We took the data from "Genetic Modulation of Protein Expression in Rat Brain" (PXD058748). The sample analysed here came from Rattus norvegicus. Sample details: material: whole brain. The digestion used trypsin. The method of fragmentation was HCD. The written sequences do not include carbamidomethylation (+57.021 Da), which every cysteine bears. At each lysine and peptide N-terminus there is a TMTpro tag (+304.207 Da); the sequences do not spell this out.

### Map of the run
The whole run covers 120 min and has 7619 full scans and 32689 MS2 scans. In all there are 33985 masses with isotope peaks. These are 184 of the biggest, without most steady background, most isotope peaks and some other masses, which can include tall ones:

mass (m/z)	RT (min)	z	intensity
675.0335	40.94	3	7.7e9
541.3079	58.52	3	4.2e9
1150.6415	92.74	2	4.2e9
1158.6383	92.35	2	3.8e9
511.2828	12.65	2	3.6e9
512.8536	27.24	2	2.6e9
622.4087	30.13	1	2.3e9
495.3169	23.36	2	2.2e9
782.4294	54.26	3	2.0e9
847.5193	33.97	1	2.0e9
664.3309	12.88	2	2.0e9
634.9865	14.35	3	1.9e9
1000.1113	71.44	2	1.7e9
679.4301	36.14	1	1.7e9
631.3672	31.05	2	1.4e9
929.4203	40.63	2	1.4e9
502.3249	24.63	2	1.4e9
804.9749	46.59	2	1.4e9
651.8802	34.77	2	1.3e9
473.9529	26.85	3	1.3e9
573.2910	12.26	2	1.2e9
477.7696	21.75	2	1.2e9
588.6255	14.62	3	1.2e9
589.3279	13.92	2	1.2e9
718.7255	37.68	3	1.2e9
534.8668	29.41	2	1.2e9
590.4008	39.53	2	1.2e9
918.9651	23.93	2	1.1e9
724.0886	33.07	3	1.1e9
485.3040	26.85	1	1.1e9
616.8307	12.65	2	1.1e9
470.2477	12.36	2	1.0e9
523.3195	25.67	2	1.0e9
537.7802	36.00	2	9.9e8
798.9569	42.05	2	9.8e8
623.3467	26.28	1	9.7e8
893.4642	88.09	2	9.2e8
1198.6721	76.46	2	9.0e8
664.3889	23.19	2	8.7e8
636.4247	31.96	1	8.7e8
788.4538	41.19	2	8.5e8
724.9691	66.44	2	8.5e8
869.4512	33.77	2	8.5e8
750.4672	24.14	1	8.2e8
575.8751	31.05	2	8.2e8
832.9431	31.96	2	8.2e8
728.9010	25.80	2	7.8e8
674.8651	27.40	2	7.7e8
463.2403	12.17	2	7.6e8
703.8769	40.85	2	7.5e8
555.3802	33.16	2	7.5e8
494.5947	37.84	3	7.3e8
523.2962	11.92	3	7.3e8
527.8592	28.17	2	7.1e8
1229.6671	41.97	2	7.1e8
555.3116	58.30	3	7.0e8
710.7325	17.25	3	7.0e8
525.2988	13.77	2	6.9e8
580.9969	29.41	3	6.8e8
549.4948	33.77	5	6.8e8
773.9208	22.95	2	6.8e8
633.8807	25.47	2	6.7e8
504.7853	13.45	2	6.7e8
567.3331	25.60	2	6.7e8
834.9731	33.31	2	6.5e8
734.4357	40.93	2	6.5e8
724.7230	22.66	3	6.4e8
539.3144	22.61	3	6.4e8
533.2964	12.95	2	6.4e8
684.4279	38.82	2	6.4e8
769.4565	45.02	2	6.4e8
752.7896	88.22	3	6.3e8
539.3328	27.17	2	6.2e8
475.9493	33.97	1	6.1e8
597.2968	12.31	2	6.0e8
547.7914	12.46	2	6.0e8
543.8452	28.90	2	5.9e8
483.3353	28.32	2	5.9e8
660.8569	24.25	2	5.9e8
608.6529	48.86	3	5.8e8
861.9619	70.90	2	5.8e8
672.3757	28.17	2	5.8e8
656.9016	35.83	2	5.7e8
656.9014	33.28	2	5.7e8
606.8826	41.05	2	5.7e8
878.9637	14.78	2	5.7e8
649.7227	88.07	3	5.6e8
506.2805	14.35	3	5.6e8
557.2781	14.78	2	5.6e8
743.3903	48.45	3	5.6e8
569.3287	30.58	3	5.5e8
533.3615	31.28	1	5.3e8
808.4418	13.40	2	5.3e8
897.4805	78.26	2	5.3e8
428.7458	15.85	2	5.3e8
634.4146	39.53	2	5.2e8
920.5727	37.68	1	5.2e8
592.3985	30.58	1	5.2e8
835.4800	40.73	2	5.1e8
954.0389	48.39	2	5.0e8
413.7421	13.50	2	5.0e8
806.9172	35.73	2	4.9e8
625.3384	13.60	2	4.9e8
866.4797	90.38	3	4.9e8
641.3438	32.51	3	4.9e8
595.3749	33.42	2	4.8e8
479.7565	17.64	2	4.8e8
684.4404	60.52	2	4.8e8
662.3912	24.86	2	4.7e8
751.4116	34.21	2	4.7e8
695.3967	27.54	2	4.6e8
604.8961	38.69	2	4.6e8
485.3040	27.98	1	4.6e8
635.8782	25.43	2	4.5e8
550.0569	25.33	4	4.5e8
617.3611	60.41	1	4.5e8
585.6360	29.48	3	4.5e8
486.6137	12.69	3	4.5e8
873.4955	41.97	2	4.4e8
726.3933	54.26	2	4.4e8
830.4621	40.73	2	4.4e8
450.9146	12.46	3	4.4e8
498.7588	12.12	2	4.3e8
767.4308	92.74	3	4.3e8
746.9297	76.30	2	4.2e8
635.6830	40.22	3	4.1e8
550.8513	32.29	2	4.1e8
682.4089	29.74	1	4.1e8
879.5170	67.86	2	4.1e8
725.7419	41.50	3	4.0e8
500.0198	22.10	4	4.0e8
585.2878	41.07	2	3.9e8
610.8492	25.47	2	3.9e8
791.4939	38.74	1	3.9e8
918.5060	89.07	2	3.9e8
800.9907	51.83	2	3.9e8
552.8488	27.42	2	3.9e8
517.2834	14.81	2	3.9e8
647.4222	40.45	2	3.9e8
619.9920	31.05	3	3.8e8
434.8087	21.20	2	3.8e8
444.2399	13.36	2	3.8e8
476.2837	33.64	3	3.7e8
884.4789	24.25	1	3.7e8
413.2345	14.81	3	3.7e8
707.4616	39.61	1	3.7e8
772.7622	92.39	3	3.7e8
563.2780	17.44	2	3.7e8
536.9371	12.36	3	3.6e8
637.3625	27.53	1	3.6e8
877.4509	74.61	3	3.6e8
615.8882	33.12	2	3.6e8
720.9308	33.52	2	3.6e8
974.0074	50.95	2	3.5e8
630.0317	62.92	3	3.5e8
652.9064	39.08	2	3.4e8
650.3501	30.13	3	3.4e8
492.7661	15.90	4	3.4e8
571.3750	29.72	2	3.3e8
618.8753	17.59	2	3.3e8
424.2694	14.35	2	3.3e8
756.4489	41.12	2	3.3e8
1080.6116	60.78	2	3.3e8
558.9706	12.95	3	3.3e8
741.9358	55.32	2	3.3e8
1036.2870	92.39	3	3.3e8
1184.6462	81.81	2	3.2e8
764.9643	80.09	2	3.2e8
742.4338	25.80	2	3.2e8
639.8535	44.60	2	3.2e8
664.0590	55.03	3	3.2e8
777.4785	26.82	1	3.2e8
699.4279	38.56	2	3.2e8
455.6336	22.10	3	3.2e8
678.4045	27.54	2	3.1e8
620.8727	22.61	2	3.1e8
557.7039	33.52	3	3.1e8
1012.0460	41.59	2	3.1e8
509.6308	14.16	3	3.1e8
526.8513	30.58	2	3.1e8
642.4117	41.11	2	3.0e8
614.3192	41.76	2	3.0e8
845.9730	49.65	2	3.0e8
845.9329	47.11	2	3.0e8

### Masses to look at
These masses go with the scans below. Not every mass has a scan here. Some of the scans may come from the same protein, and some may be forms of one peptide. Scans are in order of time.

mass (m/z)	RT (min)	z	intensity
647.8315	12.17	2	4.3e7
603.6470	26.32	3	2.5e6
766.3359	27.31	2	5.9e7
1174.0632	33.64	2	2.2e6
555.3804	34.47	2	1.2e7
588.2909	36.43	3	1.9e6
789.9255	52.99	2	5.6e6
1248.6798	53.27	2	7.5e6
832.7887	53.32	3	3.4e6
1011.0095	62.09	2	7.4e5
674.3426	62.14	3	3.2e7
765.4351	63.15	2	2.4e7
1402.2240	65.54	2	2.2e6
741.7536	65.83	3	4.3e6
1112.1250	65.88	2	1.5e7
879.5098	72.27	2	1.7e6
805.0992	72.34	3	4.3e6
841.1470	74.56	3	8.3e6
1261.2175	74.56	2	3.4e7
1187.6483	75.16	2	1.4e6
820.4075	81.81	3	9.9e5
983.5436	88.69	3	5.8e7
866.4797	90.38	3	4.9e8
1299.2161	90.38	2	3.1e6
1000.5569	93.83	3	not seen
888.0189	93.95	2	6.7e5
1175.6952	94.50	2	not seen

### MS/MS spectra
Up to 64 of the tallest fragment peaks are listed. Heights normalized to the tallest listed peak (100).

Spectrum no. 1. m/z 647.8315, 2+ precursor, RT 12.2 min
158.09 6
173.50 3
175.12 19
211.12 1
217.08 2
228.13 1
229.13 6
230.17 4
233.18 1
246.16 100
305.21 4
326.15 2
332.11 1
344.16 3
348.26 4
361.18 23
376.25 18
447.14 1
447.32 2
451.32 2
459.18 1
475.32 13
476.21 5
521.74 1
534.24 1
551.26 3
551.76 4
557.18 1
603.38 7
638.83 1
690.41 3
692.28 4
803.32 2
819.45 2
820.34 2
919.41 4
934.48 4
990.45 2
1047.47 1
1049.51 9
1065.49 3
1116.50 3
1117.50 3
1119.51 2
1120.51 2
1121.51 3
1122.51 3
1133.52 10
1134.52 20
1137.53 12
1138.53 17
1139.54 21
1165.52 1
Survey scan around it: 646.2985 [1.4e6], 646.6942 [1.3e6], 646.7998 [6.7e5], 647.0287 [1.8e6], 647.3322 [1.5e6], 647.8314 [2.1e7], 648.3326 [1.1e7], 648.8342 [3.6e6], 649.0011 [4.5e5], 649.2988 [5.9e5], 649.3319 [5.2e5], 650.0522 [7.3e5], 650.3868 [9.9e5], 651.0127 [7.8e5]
Potential peptides:
1. AVQSEDDAR | 0.99
Protein: MAP kinase-activating death domain protein (Madd, O08873)
Peak labels: y1 (175.12); y2 (246.16); y3 (361.18); y4 (476.21); y6 (692.28); y7 (820.34); y8 (919.41); b1 (376.25); b2 (475.32); b3 (603.38); b4 (690.41); b5 (819.45); b6 (934.48); b7 (1049.51); y1-NH3 (158.09); y2-NH3 (229.13); y3-NH3 (344.16); y4-NH3 (459.18); y7-NH3 (803.32); a1 (348.26); a2 (447.32); parent-H2O++ (638.83); internal-SE (217.08); internal-VQ (228.13); internal-SED (332.11); internal-SEDD (447.14); tag ion (305.21)

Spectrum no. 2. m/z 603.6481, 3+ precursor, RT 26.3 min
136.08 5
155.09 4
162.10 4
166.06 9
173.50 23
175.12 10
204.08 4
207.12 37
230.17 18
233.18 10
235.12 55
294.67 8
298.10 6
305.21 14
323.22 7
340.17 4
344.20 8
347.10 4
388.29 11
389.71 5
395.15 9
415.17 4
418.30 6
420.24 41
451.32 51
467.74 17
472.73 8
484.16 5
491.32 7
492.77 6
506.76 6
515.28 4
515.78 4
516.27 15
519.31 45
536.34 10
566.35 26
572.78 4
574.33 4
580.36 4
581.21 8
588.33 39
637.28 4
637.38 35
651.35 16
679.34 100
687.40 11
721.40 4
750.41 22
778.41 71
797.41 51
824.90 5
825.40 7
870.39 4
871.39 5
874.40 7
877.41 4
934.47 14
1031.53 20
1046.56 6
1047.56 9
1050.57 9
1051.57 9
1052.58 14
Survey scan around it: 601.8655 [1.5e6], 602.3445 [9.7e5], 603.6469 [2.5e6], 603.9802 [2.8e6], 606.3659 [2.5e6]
Potential peptides:
1. DVCVPHCADK | 0.99
Protein: Multiple epidermal growth factor-like domains protein 10 (Megf10, F1MAP4)
Peak labels: y1 (451.32); y2 (566.35); y3 (637.38); y4 (797.41); y5 (934.47); y5++ (467.74); y6 (1031.53); y6++ (516.27); b1 (420.24); b2 (519.31); b3 (679.34); b4 (778.41); b6++ (506.76); a2 (491.32); a3 (651.35); a4 (750.41); internal-PH-CO (207.12); internal-PH (235.12); internal-HC (298.10); internal-CAD (347.10); internal-PHC (395.15); internal-HCAD (484.16); internal-PHCAD (581.21); tag ion (305.21)

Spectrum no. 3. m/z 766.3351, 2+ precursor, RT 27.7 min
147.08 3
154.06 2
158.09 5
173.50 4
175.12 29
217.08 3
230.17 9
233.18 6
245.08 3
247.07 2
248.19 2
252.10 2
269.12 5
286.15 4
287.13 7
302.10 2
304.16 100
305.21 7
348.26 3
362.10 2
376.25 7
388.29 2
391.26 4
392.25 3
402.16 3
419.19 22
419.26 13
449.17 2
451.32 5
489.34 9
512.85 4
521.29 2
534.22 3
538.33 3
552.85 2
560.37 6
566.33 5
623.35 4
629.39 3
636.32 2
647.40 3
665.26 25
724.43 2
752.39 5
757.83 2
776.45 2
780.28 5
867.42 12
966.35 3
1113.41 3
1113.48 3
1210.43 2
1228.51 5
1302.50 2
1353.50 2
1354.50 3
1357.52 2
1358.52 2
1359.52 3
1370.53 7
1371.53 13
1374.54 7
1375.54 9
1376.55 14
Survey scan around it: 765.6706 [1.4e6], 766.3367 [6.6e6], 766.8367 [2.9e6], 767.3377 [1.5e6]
Potential peptides:
1. NFGEDMDDER | 0.99
Protein: Polyadenylate-binding protein 1 (Pabpc1, Q9EPH8)
Peak labels: y1 (175.12); y2 (304.16); y3 (419.19); y4 (534.22); y5 (665.26); y6 (780.28); y8 (966.35); y9 (1113.41); b1 (419.26); b2 (566.33); b3 (623.35); b4 (752.39); b5 (867.42); b7 (1113.48); b8 (1228.51); y1-NH3 (158.09); y2-H2O (286.15); y2-NH3 (287.13); y3-NH3 (402.16); a1 (391.26); a2 (538.33); parent-NH3++ (757.83); internal-ED-CO (217.08); internal-ED (245.08); internal-DM (247.07); internal-GED (302.10); internal-DMD (362.10); internal-FGED (449.17); tag ion (305.21)

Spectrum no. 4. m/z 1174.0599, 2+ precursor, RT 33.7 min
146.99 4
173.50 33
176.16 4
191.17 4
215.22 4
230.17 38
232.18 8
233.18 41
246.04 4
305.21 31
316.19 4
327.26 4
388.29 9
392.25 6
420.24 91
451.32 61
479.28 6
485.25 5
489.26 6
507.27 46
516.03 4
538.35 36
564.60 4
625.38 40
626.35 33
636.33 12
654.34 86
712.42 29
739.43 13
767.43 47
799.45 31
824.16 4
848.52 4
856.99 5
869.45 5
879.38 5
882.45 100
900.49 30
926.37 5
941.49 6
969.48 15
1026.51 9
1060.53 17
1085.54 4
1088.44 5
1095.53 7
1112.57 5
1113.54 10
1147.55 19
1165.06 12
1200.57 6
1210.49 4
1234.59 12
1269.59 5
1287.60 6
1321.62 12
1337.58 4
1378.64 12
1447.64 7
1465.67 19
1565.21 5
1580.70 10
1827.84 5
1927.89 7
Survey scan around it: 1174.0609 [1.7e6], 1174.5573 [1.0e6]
Potential peptides:
1. DSFIDSGSSSCTSSSSK | 0.99
Protein: Ataxin 2 (Atxn2, A0A8I5ZRB2)
Peak labels: y1 (451.32); y2 (538.35); y3 (625.38); y4 (712.42); y5 (799.45); y6 (900.49); y7 (1060.53); y8 (1147.55); y9 (1234.59); y10 (1321.62); y11 (1378.64); y12 (1465.67); y13 (1580.70); y16 (1927.89); b1 (420.24); b2 (507.27); b3 (654.34); b4 (767.43); b5 (882.45); b6 (969.48); b7 (1026.51); b8 (1113.54); b9 (1200.57); b10 (1287.60); b11 (1447.64); b2-H2O (489.26); b3-H2O (636.33); b8-H2O (1095.53); b10-H2O (1269.59); a1 (392.25); a2 (479.28); a3 (626.35); a4 (739.43); a6 (941.49); a8 (1085.54); parent-H2O++ (1165.06); tag ion (305.21)

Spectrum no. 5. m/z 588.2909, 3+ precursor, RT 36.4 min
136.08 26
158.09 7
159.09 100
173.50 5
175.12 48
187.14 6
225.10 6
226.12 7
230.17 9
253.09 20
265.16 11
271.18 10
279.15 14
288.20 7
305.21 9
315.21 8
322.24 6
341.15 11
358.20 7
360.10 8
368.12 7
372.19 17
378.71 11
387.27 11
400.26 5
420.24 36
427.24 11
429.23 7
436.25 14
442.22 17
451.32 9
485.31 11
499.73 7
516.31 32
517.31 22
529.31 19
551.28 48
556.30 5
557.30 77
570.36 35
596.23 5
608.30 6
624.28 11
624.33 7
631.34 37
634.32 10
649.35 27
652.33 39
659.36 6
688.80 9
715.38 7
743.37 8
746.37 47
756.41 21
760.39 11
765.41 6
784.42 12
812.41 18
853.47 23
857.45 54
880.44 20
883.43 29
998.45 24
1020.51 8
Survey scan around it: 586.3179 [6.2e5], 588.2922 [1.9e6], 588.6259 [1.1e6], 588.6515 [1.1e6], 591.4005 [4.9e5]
Potential peptides:
1. MDTIDHDDEVIR | 0.99
Protein: ubiquitinyl hydrolase 1 (Usp9x, A0A0G2K2C7)
Peak labels: y1 (175.12); y2 (288.20); y3 (387.27); y4 (516.31); y5 (631.34); y6 (746.37); y7 (883.43); y7++ (442.22); y8 (998.45); y8++ (499.73); b1 (436.25); b2 (551.28); b3 (652.33); b4 (765.41); b5 (880.44); b8++ (624.28); b9++ (688.80); y1-NH3 (158.09); y2-NH3 (271.18); b3-H2O (634.32); a3 (624.33); internal-DDE (360.10); internal-DHD (368.12); tag ion (305.21)

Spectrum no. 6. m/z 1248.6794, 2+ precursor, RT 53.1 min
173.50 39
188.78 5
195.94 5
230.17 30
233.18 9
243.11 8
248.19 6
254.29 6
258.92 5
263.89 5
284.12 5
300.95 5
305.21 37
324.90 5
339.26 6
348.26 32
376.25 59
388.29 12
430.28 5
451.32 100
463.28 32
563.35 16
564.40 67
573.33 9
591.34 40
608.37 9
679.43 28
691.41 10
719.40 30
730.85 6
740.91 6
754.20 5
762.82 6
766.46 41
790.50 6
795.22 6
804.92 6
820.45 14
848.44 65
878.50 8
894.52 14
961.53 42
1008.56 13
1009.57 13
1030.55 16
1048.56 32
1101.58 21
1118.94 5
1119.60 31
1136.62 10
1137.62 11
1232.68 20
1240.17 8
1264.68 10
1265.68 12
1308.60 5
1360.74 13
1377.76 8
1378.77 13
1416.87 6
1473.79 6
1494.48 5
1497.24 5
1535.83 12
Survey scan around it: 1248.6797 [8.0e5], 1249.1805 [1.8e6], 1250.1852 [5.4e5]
Potential peptides:
1. ASQQELSALQQNQSDLK | 0.99
Protein: Microtubule-actin cross-linking factor 1 (Macf1, D3ZHV2)
Peak labels: y1 (451.32); y2 (564.40); y3 (679.43); y4 (766.46); y5 (894.52); y6 (1008.56); y7 (1136.62); y8 (1264.68); y9 (1377.76); y11 (1535.83); b1 (376.25); b2 (463.28); b3 (591.34); b4 (719.40); b5 (848.44); b6 (961.53); b7 (1048.56); b8 (1119.60); b9 (1232.68); b10 (1360.74); b3-H2O (573.33); b7-H2O (1030.55); b8-H2O (1101.58); a1 (348.26); a3 (563.35); a4 (691.41); a5 (820.45); parent-NH3++ (1240.17); internal-QN (243.11); tag ion (305.21); y6 M+1 (1009.57); y7 M+1 (1137.62); y8 M+1 (1265.68); y9 M+1 (1378.77)

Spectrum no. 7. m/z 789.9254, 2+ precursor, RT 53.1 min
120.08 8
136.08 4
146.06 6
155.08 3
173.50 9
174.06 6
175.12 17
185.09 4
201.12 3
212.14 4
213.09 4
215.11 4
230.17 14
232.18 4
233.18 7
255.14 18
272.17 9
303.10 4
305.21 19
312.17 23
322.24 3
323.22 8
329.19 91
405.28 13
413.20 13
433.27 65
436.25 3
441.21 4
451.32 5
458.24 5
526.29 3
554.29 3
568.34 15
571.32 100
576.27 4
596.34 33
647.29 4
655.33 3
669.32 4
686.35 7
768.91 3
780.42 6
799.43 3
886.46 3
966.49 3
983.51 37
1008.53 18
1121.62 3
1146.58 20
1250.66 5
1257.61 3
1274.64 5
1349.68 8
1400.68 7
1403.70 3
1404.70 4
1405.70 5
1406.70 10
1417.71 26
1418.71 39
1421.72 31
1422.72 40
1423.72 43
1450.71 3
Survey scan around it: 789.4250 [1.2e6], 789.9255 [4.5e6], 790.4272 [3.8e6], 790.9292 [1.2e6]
Potential peptides:
1. QYPSLDLEGPR | 0.99
Protein: Formin 2 (Fmn2, A0A8I6AUE2)
Peak labels: y1 (175.12); y2 (272.17); y3 (329.19); y4 (458.24); y5 (571.32); y6 (686.35); y7 (799.43); y8 (886.46); y9 (983.51); y10 (1146.58); b1 (433.27); b2 (596.34); b4 (780.42); b6 (1008.53); b7 (1121.62); b8 (1250.66); y2-NH3 (255.14); y3-NH3 (312.17); y4-NH3 (441.21); y5-NH3 (554.29); y6-NH3 (669.32); y9-NH3 (966.49); a1 (405.28); a2 (568.34); internal-GP (155.08); internal-PS (185.09); internal-SL (201.12); internal-PSLD (413.20); internal-PSLDL (526.29); internal-PSLDLE (655.33); imm(Y) (136.08); tag ion (305.21)

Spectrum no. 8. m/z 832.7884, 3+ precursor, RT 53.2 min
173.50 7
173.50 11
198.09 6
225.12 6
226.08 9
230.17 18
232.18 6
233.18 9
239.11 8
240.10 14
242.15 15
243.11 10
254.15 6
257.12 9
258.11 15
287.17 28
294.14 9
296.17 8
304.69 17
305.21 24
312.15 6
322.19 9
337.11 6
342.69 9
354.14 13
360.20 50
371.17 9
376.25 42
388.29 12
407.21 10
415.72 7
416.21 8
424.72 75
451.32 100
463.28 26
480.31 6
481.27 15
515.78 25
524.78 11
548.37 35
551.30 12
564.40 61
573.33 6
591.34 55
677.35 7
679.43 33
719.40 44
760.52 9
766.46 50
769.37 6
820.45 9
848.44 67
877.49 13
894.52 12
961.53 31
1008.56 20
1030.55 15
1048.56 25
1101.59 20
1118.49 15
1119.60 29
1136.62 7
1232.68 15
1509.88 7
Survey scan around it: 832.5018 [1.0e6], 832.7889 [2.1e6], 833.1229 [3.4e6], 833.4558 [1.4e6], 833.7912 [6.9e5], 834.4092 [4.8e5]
Same neutral mass as scan 6, at another charge and at about the same time. Shared peaks include scan 6's b9, y1, y2, y3, y4, y5, y6 and y7.
Potential peptides:
1. ASQQELSALQQNQSDLK | 0.99
Protein: Microtubule-actin cross-linking factor 1 (Macf1, D3ZHV2)
Peak labels: y1 (451.32); y2 (564.40); y3 (679.43); y4 (766.46); y5 (894.52); y6 (1008.56); y7 (1136.62); b1 (376.25); b2 (463.28); b3 (591.34); b4 (719.40); b5 (848.44); b6 (961.53); b7 (1048.56); b8 (1119.60); b9 (1232.68); y5-NH3 (877.49); b3-H2O (573.33); b7-H2O (1030.55); b8-H2O (1101.59); a5 (820.45); internal-QE-H2O (240.10); internal-LQ (242.15); internal-QN (243.11); internal-QQ (257.12); internal-QE (258.11); internal-QQN (371.17); tag ion (305.21)

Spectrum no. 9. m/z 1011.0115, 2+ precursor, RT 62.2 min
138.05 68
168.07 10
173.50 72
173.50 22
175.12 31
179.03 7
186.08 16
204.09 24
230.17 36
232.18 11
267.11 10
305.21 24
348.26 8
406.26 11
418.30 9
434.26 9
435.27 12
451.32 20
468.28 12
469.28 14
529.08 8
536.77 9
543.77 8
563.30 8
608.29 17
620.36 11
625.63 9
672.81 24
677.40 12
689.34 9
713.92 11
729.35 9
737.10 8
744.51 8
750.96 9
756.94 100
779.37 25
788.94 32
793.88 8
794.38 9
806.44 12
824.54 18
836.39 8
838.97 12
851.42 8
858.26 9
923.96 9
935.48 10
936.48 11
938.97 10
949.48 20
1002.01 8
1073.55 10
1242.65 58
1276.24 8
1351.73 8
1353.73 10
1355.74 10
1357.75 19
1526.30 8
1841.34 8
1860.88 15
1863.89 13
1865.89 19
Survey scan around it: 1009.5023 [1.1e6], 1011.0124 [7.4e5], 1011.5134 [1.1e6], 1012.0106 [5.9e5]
Potential peptides:
1. EETDGLHEELEFIR | 0.99
Protein: Microtubule-actin cross-linking factor 1 (Macf1, D3ZHV2)
Peak labels: y1 (175.12); y3 (435.27); y5 (677.40); y6 (806.44); y7 (935.48); y8++ (536.77); y10 (1242.65); y13++ (794.38); b1 (434.26); b2 (563.30); b4 (779.37); b5 (836.39); b6 (949.48); b7++ (543.77); b8++ (608.29); b9++ (672.81); b10++ (729.35); b11++ (793.88); b13++ (923.96); a1 (406.26); parent-H2O++ (1002.01); tag ion (305.21); y7 M+1 (936.48)

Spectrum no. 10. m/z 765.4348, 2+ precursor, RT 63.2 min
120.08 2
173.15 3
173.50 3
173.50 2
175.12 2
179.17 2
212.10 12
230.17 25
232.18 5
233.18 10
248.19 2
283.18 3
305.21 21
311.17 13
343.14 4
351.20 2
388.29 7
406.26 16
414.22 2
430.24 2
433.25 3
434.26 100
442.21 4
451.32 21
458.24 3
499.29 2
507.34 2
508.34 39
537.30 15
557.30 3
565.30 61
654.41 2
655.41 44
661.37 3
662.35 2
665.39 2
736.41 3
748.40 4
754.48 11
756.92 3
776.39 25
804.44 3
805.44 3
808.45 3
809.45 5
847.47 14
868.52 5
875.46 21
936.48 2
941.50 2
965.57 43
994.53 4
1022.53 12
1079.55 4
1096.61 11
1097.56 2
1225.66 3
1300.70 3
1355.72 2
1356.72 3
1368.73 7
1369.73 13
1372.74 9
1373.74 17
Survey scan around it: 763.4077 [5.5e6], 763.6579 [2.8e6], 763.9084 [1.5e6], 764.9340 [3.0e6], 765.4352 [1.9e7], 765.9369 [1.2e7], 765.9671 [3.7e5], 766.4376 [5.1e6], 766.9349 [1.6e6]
Potential peptides:
1. EMPNVFGK | 0.99
Protein: EH domain-containing protein 1 (Ehd1, Q641Z6)
Peak labels: y1 (451.32); y2 (508.34); y3 (655.41); y4 (754.48); y5 (868.52); y6 (965.57); y7 (1096.61); b1 (434.26); b2 (565.30); b3 (662.35); b4 (776.39); b5 (875.46); b6 (1022.53); b7 (1079.55); a1 (406.26); a2 (537.30); a4 (748.40); a5 (847.47); a6 (994.53); parent-NH3++ (756.92); internal-PN (212.10); internal-PNV (311.17); internal-MPN (343.14); internal-MPNV (442.21); internal-PNVF (458.24); imm(F) (120.08); tag ion (305.21)

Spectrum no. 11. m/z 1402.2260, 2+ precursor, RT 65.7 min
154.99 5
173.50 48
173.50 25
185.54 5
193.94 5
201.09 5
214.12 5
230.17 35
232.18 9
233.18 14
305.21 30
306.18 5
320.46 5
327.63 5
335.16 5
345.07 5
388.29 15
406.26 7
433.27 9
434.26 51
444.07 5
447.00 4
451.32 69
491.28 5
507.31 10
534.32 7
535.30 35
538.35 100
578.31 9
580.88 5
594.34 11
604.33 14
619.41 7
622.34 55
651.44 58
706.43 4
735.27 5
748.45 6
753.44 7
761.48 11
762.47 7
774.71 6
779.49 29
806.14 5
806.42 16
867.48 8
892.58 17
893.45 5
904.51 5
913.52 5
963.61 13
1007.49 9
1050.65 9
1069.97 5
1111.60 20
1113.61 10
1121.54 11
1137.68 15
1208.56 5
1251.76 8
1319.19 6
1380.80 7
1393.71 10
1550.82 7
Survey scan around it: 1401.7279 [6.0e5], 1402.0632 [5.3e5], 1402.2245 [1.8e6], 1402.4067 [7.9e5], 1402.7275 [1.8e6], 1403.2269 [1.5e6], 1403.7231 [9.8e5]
Potential peptides:
1. ETSPSSNNSSEELSSALQLSK | 0.99
Protein: N-terminal EF-hand calcium-binding protein 1 (Necab1, Q9ESB5)
Peak labels: y1 (451.32); y2 (538.35); y3 (651.44); y4 (779.49); y5 (892.58); y6 (963.61); y7 (1050.65); y8 (1137.68); b1 (434.26); b2 (535.30); b3 (622.34); b5 (806.42); b6 (893.45); b7 (1007.49); b8 (1121.54); b9 (1208.56); y4-H2O (761.48); y4-NH3 (762.47); b3-H2O (604.33); a1 (406.26); a2 (507.31); a3 (594.34); parent-NH3++ (1393.71); tag ion (305.21)

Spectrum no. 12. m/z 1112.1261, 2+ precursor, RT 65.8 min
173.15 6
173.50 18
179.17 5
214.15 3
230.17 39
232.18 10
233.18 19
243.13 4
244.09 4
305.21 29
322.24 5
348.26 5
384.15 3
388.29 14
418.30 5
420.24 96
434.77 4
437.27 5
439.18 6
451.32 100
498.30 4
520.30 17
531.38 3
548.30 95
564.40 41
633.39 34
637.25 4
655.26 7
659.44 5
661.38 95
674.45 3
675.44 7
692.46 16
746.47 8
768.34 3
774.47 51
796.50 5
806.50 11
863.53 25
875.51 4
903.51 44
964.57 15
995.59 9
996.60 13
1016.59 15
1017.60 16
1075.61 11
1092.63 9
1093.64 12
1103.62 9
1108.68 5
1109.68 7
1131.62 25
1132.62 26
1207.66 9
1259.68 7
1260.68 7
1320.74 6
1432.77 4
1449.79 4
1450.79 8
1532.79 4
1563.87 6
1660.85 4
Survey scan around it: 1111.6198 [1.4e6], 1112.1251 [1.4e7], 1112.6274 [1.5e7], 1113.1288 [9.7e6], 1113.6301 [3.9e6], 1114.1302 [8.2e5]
Potential peptides:
1. DQIIELDQTGNQLK | 0.99
Protein: Microtubule-actin cross-linking factor 1 (Macf1, D3ZHV2)
Peak labels: y1 (451.32); y2 (564.40); y3 (692.46); y4 (806.50); y5 (863.53); y6 (964.57); y7 (1092.63); y8 (1207.66); y9 (1320.74); y10 (1449.79); b1 (420.24); b2 (548.30); b3 (661.38); b4 (774.47); b5 (903.51); b6 (1016.59); b7 (1131.62); b8 (1259.68); y3-H2O (674.45); y3-NH3 (675.44); y7-NH3 (1075.61); y10-NH3 (1432.77); a2 (520.30); a3 (633.39); a4 (746.47); a5 (875.51); parent-NH3++ (1103.62); internal-IE (243.13); internal-DQ (244.09); tag ion (305.21); b6 M+1 (1017.60); y7 M+1 (1093.64); b7 M+1 (1132.62); b8 M+1 (1260.68)

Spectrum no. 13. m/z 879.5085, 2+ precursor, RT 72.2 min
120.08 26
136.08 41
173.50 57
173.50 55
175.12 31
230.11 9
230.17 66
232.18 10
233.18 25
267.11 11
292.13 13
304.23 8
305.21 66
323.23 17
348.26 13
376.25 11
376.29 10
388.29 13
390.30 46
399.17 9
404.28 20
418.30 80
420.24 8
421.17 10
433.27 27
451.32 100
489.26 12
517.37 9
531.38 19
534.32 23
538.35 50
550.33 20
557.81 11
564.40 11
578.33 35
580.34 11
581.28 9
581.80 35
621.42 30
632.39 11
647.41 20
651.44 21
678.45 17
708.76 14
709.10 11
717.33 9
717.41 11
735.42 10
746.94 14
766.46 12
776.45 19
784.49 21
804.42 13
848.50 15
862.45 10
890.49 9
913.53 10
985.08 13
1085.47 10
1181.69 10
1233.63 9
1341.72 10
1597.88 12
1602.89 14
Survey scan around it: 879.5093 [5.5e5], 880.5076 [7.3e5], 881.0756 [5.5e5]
Potential peptides:
1. LCPEGLYGIK | 0.99
Protein: Multiple epidermal growth factor-like domains protein 10 (Megf10, F1MAP4)
Peak labels: y1 (451.32); y2 (564.40); y3 (621.42); y4 (784.49); b1 (418.30); b2 (578.33); b4 (804.42); a1 (390.30); a2 (550.33); imm(Y) (136.08); tag ion (305.21)

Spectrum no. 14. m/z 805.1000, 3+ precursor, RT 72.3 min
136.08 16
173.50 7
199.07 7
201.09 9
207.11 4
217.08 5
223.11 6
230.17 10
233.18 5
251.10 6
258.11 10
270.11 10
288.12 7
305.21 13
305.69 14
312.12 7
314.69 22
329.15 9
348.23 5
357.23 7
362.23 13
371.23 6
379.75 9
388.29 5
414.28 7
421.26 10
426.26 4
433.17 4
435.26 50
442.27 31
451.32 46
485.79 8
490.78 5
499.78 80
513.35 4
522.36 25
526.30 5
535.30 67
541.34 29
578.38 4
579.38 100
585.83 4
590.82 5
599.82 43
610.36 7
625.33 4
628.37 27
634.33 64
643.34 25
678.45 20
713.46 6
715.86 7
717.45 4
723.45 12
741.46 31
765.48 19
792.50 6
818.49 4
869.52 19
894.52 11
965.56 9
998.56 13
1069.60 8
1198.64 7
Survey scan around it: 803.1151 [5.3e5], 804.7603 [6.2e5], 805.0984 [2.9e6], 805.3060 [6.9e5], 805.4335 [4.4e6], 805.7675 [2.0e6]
Potential peptides:
1. HVSIQEAESYAESVGAK | 0.99
Protein: Ras-related protein Rab-21 (Rab21, Q6AXT5)
Peak labels: y1 (451.32); y2 (522.36); y3 (579.38); y4 (678.45); y5 (765.48); y6 (894.52); y7 (965.56); b1 (442.27); b2 (541.34); b3 (628.37); b3++ (314.69); b4 (741.46); b4++ (371.23); b5 (869.52); b5++ (435.26); b6 (998.56); b6++ (499.78); b7 (1069.60); b7++ (535.30); b8 (1198.64); b8++ (599.82); b9++ (643.34); b3-H2O (610.36); b3-H2O++ (305.69); b4-H2O (723.45); b4-H2O++ (362.23); b5-H2O++ (426.26); b6-H2O++ (490.78); b7-H2O++ (526.30); b8-H2O++ (590.82); b9-H2O++ (634.33); b10-H2O++ (715.86); a1 (414.28); a2 (513.35); a4 (713.46); internal-ES-H2O (199.07); internal-EA (201.09); internal-ES (217.08); internal-SY-CO (223.11); internal-SY (251.10); internal-QE (258.11); internal-AES-H2O (270.11); internal-AES (288.12); internal-QEA (329.15); imm(Y) (136.08); tag ion (305.21)

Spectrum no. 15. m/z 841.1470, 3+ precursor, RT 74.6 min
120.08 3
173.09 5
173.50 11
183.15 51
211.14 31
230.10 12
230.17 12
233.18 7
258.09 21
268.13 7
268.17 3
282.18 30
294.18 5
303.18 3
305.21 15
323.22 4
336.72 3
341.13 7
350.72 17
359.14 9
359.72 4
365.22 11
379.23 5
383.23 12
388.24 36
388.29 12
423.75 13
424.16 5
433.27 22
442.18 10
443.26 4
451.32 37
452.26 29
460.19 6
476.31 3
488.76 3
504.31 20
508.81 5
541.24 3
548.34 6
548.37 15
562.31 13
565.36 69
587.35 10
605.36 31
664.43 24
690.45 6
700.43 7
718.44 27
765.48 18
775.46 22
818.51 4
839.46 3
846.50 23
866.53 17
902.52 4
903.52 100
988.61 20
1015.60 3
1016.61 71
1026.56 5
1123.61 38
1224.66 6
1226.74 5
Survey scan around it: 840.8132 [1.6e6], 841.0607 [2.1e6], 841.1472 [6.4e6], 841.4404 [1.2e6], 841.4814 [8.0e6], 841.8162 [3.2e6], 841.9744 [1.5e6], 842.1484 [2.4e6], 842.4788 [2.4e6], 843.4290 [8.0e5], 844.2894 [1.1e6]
Potential peptides:
1. QATLGAGLPIATPCTTVNK | 0.99
Protein: Acetyl-CoA acetyltransferase, mitochondrial (Acat1, P17764)
Peak labels: y1 (451.32); y2 (565.36); y3 (664.43); y4 (765.48); y5 (866.53); y6 (1026.56); y7 (1123.61); y7++ (562.31); y8 (1224.66); b1 (433.27); b2 (504.31); b3 (605.36); b4 (718.44); b5 (775.46); b6 (846.50); b7 (903.52); b8 (1016.61); b10 (1226.74); y2-NH3 (548.34); b3-H2O (587.35); b4-H2O (700.43); a2 (476.31); a4 (690.45); a6 (818.51); a8 (988.61); internal-AT (173.09); internal-LP-CO (183.15); internal-LP (211.14); internal-PC-CO (230.10); internal-PC (258.09); internal-GLP (268.17); internal-PIA (282.18); internal-TPC-H2O (341.13); internal-TPC (359.14); internal-PIAT (383.23); internal-TPCT (460.19); tag ion (305.21)

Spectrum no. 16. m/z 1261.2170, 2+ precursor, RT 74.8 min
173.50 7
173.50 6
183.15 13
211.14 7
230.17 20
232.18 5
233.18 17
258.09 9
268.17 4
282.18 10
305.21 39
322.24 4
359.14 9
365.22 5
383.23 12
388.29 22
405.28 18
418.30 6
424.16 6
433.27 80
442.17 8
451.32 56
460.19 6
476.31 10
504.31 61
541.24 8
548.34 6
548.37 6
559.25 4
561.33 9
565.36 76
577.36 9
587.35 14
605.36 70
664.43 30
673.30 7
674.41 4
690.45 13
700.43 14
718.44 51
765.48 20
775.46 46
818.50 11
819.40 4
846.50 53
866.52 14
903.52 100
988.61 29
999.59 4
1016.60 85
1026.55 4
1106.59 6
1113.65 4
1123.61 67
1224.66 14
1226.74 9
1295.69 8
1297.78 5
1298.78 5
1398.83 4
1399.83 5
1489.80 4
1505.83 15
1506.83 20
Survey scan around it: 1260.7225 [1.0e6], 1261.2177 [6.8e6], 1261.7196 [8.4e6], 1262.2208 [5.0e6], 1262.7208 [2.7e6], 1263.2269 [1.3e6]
The same neutral mass as scan 15, in a different charge state and at about the same time. Recurring here: that scan's y1, y2, y3, y4, y5, y6, y7 and y8.
Potential peptides:
1. QATLGAGLPIATPCTTVNK | 0.99
Protein: Acetyl-CoA acetyltransferase, mitochondrial (Acat1, P17764)
Peak labels: y1 (451.32); y2 (565.36); y3 (664.43); y4 (765.48); y5 (866.52); y6 (1026.55); y7 (1123.61); y8 (1224.66); y9 (1295.69); y11 (1505.83); b1 (433.27); b2 (504.31); b3 (605.36); b4 (718.44); b5 (775.46); b6 (846.50); b7 (903.52); b8 (1016.60); b9 (1113.65); b10 (1226.74); b11 (1297.78); b12 (1398.83); y2-NH3 (548.34); y7-NH3 (1106.59); b3-H2O (587.35); b4-H2O (700.43); b8-NH3 (999.59); a1 (405.28); a2 (476.31); a3 (577.36); a4 (690.45); a6 (818.50); a8 (988.61); internal-LP-CO (183.15); internal-LP (211.14); internal-PC (258.09); internal-GLP (268.17); internal-PIA (282.18); internal-TPC (359.14); internal-PIAT (383.23); internal-TPCT (460.19); internal-PCTTV (559.25); internal-PCTTVN (673.30); tag ion (305.21); b11 M+1 (1298.78); b12 M+1 (1399.83); y11 M+1 (1506.83)

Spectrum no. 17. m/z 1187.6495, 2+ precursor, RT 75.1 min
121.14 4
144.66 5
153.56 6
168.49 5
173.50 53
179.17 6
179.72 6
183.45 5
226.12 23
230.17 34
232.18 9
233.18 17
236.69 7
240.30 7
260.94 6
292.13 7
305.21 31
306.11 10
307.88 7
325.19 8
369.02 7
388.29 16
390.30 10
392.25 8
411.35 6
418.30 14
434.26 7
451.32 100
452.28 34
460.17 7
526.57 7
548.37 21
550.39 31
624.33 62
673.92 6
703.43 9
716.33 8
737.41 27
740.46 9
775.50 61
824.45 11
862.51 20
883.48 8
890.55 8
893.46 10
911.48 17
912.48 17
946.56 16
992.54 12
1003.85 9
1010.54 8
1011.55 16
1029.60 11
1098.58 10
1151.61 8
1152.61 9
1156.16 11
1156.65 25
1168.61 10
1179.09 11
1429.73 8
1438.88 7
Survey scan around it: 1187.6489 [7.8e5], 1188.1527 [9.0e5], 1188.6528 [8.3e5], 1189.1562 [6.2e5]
Potential peptides:
1. FGDLSSVSAIM(ox)GNPQVK | 0.99
Protein: a variant or close relative of Hemoglobin subunit beta-1 (Hbb, P02091)
Peak labels: y1 (451.32); y2 (550.39); y4 (775.50); y6 (946.56); b1 (452.28); b3 (624.33); b4 (737.41); b5 (824.45); b6 (911.48); b7 (1010.54); b9 (1168.61); y7-CH4SO (1029.60); b6-H2O (893.46); b7-H2O (992.54); a6 (883.48); internal-PQ (226.12); internal-PQV (325.19); tag ion (305.21); b6 M+1 (912.48)

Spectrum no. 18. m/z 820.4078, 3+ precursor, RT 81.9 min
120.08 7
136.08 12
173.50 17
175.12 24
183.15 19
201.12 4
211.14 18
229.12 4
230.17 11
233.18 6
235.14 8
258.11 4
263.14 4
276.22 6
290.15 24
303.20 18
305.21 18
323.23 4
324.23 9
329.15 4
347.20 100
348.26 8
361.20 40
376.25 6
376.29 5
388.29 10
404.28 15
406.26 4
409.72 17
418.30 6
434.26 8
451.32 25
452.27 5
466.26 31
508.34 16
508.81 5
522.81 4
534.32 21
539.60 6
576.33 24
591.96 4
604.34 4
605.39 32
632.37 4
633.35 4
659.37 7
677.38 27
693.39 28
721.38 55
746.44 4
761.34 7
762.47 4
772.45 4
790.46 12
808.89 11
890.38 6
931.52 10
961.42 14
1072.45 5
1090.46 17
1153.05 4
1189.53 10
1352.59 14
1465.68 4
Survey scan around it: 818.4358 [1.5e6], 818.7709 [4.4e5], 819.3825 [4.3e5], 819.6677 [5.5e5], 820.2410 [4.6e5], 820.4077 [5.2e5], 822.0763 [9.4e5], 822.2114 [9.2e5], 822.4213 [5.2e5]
Potential peptides:
1. QM(ox)GFPLIYVEAEQVEDDR | 0.99
Protein: Aminopeptidase (Npepps, F1M9V7)
Peak labels: y1 (175.12); y2 (290.15); y6 (761.34); y7 (890.38); y8 (961.42); y9 (1090.46); y10 (1189.53); y11 (1352.59); y12 (1465.68); y9-H2O (1072.45); imm(F) (120.08); imm(Y) (136.08); tag ion (305.21)

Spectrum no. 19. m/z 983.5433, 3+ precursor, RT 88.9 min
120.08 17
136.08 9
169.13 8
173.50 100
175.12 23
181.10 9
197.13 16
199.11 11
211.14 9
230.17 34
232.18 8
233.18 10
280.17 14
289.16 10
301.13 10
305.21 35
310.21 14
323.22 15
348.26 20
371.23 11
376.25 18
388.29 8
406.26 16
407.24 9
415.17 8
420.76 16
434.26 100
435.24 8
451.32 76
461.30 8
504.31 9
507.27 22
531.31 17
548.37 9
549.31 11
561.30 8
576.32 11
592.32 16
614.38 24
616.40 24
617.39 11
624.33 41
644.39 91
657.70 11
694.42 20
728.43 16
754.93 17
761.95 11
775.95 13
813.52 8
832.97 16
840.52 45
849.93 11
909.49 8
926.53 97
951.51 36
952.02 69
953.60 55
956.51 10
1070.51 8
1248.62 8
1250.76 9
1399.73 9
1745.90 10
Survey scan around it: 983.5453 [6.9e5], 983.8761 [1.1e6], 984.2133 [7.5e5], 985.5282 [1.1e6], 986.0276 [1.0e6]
Potential peptides:
1. EPIPVLPTVHYNMGGIPTNYK | 0.99
Protein: Succinate dehydrogenase [ubiquinone] flavoprotein subunit, mitochondrial (Sdha, Q920L2)
Peak labels: y1 (451.32); y2 (614.38); y3 (728.43); y5 (926.53); y12++ (849.93); b1 (434.26); b2 (531.31); b3 (644.39); b5 (840.52); b6 (953.60); b9 (1250.76); b10++ (694.42); b11++ (775.95); b12++ (832.97); y5-NH3 (909.49); a1 (406.26); a3 (616.40); internal-PV-CO (169.13); internal-PT-H2O (181.10); internal-PV (197.13); internal-PT (199.11); internal-PI (211.14); internal-HY (301.13); internal-IPV (310.21); internal-HYN (415.17); internal-PTVH (435.24); imm(Y) (136.08); tag ion (305.21)

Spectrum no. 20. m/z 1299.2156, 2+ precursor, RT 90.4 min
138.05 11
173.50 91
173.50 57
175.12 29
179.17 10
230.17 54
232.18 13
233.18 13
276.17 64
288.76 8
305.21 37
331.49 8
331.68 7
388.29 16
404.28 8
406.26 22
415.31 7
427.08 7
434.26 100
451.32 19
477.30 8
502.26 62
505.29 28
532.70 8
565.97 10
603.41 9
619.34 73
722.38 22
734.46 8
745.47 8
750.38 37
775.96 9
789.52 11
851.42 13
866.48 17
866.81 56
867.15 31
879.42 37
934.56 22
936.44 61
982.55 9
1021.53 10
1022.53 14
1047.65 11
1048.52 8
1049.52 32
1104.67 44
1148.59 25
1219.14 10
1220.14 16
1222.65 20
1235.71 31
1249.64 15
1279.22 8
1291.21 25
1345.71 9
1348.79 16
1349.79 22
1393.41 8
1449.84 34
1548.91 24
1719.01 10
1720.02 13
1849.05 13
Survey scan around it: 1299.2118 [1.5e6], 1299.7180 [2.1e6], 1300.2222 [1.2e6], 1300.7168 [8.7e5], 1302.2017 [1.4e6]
Potential peptides:
1. EANMEGIVTIMGLKPETR | 0.99
Protein: Neural cell adhesion molecule 1 (Ncam1, A0A8I6ACD2)
Peak labels: y1 (175.12); y2 (276.17); y4 (502.26); y5 (934.56); y6 (1047.65); y7 (1104.67); y8 (1235.71); y9 (1348.79); y10 (1449.84); y11 (1548.91); y13 (1719.01); b1 (434.26); b2 (505.29); b3 (619.34); b4 (750.38); b5 (879.42); b6 (936.44); b7 (1049.52); b8 (1148.59); b9 (1249.64); a1 (406.26); a2 (477.30); a4 (722.38); a5 (851.42); a7 (1021.53); internal-GLK (603.41); internal-MGLK (734.46); tag ion (305.21); y9 M+1 (1349.79); y13 M+1 (1720.02)

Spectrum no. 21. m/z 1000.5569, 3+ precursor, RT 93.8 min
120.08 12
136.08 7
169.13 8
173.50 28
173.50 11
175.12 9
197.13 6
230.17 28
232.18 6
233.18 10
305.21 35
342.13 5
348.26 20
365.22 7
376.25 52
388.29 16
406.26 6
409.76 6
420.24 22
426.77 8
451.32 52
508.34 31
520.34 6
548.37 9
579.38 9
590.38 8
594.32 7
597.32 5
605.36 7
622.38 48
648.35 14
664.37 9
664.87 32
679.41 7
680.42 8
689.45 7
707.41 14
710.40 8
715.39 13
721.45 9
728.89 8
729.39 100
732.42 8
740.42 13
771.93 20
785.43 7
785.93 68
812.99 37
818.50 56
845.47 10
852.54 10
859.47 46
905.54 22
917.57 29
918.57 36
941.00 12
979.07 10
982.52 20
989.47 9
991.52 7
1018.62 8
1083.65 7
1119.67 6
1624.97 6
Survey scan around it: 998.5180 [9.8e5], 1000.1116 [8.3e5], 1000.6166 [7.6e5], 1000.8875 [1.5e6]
Potential peptides:
1. DKPTYDEIFYTLSPVNGK | 0.99
Protein: EH domain-containing protein 1 (Ehd1, Q641Z6)
Peak labels: y1 (451.32); y2 (508.34); y3 (622.38); y4 (721.45); y5 (818.50); y5++ (409.76); y6 (905.54); y7 (1018.62); y8 (1119.67); b1 (420.24); b2 (852.54); b2++ (426.77); b6++ (664.87); b7++ (729.39); b8++ (785.93); b9++ (859.47); b10++ (941.00); b11++ (991.52); y3-NH3 (605.36); b11-H2O++ (982.52); internal-PV-CO (169.13); internal-PV (197.13); imm(F) (120.08); imm(Y) (136.08); tag ion (305.21)

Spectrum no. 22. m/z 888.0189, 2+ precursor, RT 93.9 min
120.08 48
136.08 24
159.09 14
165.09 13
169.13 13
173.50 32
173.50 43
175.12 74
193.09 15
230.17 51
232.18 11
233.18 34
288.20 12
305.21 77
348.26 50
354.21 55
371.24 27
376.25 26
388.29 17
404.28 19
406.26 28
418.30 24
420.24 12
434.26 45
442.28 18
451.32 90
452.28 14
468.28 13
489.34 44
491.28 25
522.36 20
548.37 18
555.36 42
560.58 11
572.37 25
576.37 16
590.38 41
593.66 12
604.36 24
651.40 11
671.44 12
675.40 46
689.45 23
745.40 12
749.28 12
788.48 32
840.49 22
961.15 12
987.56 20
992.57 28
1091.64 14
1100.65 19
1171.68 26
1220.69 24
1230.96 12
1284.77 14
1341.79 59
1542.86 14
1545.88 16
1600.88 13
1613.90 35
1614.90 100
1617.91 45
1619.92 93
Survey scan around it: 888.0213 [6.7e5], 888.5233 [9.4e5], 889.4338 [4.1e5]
Potential peptides:
1. ADLAISAITITPER | 0.90
Protein: Glutamate receptor ionotropic, delta-1 (Grid1, Q62640)
Peak labels: y1 (175.12); b1 (376.25); b2 (491.28); b3 (604.36); b4 (675.40); b5 (788.48); a1 (348.26); a3 (576.37); tag ion (305.21)

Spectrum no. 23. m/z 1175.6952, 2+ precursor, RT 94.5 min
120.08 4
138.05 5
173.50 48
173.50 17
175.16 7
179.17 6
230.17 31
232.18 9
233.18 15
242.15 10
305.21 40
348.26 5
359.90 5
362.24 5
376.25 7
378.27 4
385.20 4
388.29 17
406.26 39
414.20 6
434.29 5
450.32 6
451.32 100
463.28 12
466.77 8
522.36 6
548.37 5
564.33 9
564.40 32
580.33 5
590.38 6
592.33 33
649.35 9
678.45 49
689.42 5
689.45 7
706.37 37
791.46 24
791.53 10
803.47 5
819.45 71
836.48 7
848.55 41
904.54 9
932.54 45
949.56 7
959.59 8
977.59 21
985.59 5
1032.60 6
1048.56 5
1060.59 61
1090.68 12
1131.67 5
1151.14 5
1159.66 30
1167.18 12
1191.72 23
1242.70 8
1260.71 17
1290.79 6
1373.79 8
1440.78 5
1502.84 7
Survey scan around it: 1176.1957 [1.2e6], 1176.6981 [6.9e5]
Potential peptides:
1. TGEGGLLQVTLEGINLK | 0.99
Protein: MAP kinase-activating death domain protein (Madd, O08873)
Peak labels: y1 (451.32); y2 (564.40); y3 (678.45); y4 (791.53); y5 (848.55); y6 (977.59); y7 (1090.68); y8 (1191.72); y9 (1290.79); b1 (406.26); b2 (463.28); b3 (592.33); b4 (649.35); b5 (706.37); b6 (819.45); b7 (932.54); b8 (1060.59); b9 (1159.66); b10 (1260.71); b11 (1373.79); b12 (1502.84); y1-NH3 (434.29); y6-H2O (959.59); b10-H2O (1242.70); a1 (378.27); a3 (564.33); a6 (791.46); a7 (904.54); a8 (1032.60); a9 (1131.67); parent-NH3++ (1167.18); internal-LQ (242.15); internal-EGIN (414.20); tag ion (305.21)

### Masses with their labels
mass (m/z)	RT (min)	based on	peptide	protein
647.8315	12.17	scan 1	AVQSEDDAR	Madd
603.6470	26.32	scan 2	DVCVPHCADK	Megf10
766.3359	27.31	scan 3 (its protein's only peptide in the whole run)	NFGEDMDDER	Pabpc1 (rests on one peptide)
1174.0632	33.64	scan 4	DSFIDSGSSSCTSSSSK	Atxn2
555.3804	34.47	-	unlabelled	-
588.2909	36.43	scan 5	MDTIDHDDEVIR	Usp9x
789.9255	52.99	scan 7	QYPSLDLEGPR	Fmn2
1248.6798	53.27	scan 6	ASQQELSALQQNQSDLK	Macf1
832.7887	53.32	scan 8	ASQQELSALQQNQSDLK	Macf1
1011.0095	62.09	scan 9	EETDGLHEELEFIR	Macf1
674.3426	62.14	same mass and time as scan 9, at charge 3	EETDGLHEELEFIR	Macf1
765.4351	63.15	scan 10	EMPNVFGK	Ehd1
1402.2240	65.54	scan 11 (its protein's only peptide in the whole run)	ETSPSSNNSSEELSSALQLSK	Necab1 (rests on one peptide)
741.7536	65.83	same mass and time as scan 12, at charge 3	DQIIELDQTGNQLK	Macf1
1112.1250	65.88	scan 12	DQIIELDQTGNQLK	Macf1
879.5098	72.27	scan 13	LCPEGLYGIK	Megf10
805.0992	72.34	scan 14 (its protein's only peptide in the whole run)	HVSIQEAESYAESVGAK	Rab21 (rests on one peptide)
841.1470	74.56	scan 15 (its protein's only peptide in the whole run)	QATLGAGLPIATPCTTVNK	Acat1 (rests on one peptide)
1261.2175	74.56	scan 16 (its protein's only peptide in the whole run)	QATLGAGLPIATPCTTVNK	Acat1 (rests on one peptide)
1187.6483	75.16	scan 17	FGDLSSVSAIM(ox)GNPQVK	a variant or close relative of Hbb
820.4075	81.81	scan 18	QM(ox)GFPLIYVEAEQVEDDR	Npepps
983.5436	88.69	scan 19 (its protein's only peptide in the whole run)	EPIPVLPTVHYNMGGIPTNYK	Sdha (rests on one peptide)
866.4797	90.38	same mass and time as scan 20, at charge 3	EANMEGIVTIMGLKPETR	Ncam1
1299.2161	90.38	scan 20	EANMEGIVTIMGLKPETR	Ncam1
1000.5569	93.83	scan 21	DKPTYDEIFYTLSPVNGK	Ehd1
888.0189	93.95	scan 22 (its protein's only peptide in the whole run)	ADLAISAITITPER	Grid1 (rests on one peptide)
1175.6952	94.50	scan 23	TGEGGLLQVTLEGINLK	Madd

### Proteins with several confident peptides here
- Scans 1 and 23: 2 peptides of MAP kinase-activating death domain protein (Madd, O08873). These scans cover residues 965-973 and 1508-1524 of its 1602 residues.
- Scans 2 and 13: 2 peptides of Multiple epidermal growth factor-like domains protein 10 (Megf10, F1MAP4). These scans cover residues 103-112 and 354-363 of its 1145 residues.
- Scans 6, 8, 9 and 12: 3 peptides of Microtubule-actin cross-linking factor 1 (Macf1, D3ZHV2). These scans cover residues 1577-1593, 4094-4107 and 4539-4552 of its 5430 residues.
- Scans 10 and 21: 2 peptides of EH domain-containing protein 1 (Ehd1, Q641Z6). These scans cover residues 317-324 and 444-461 of its 534 residues.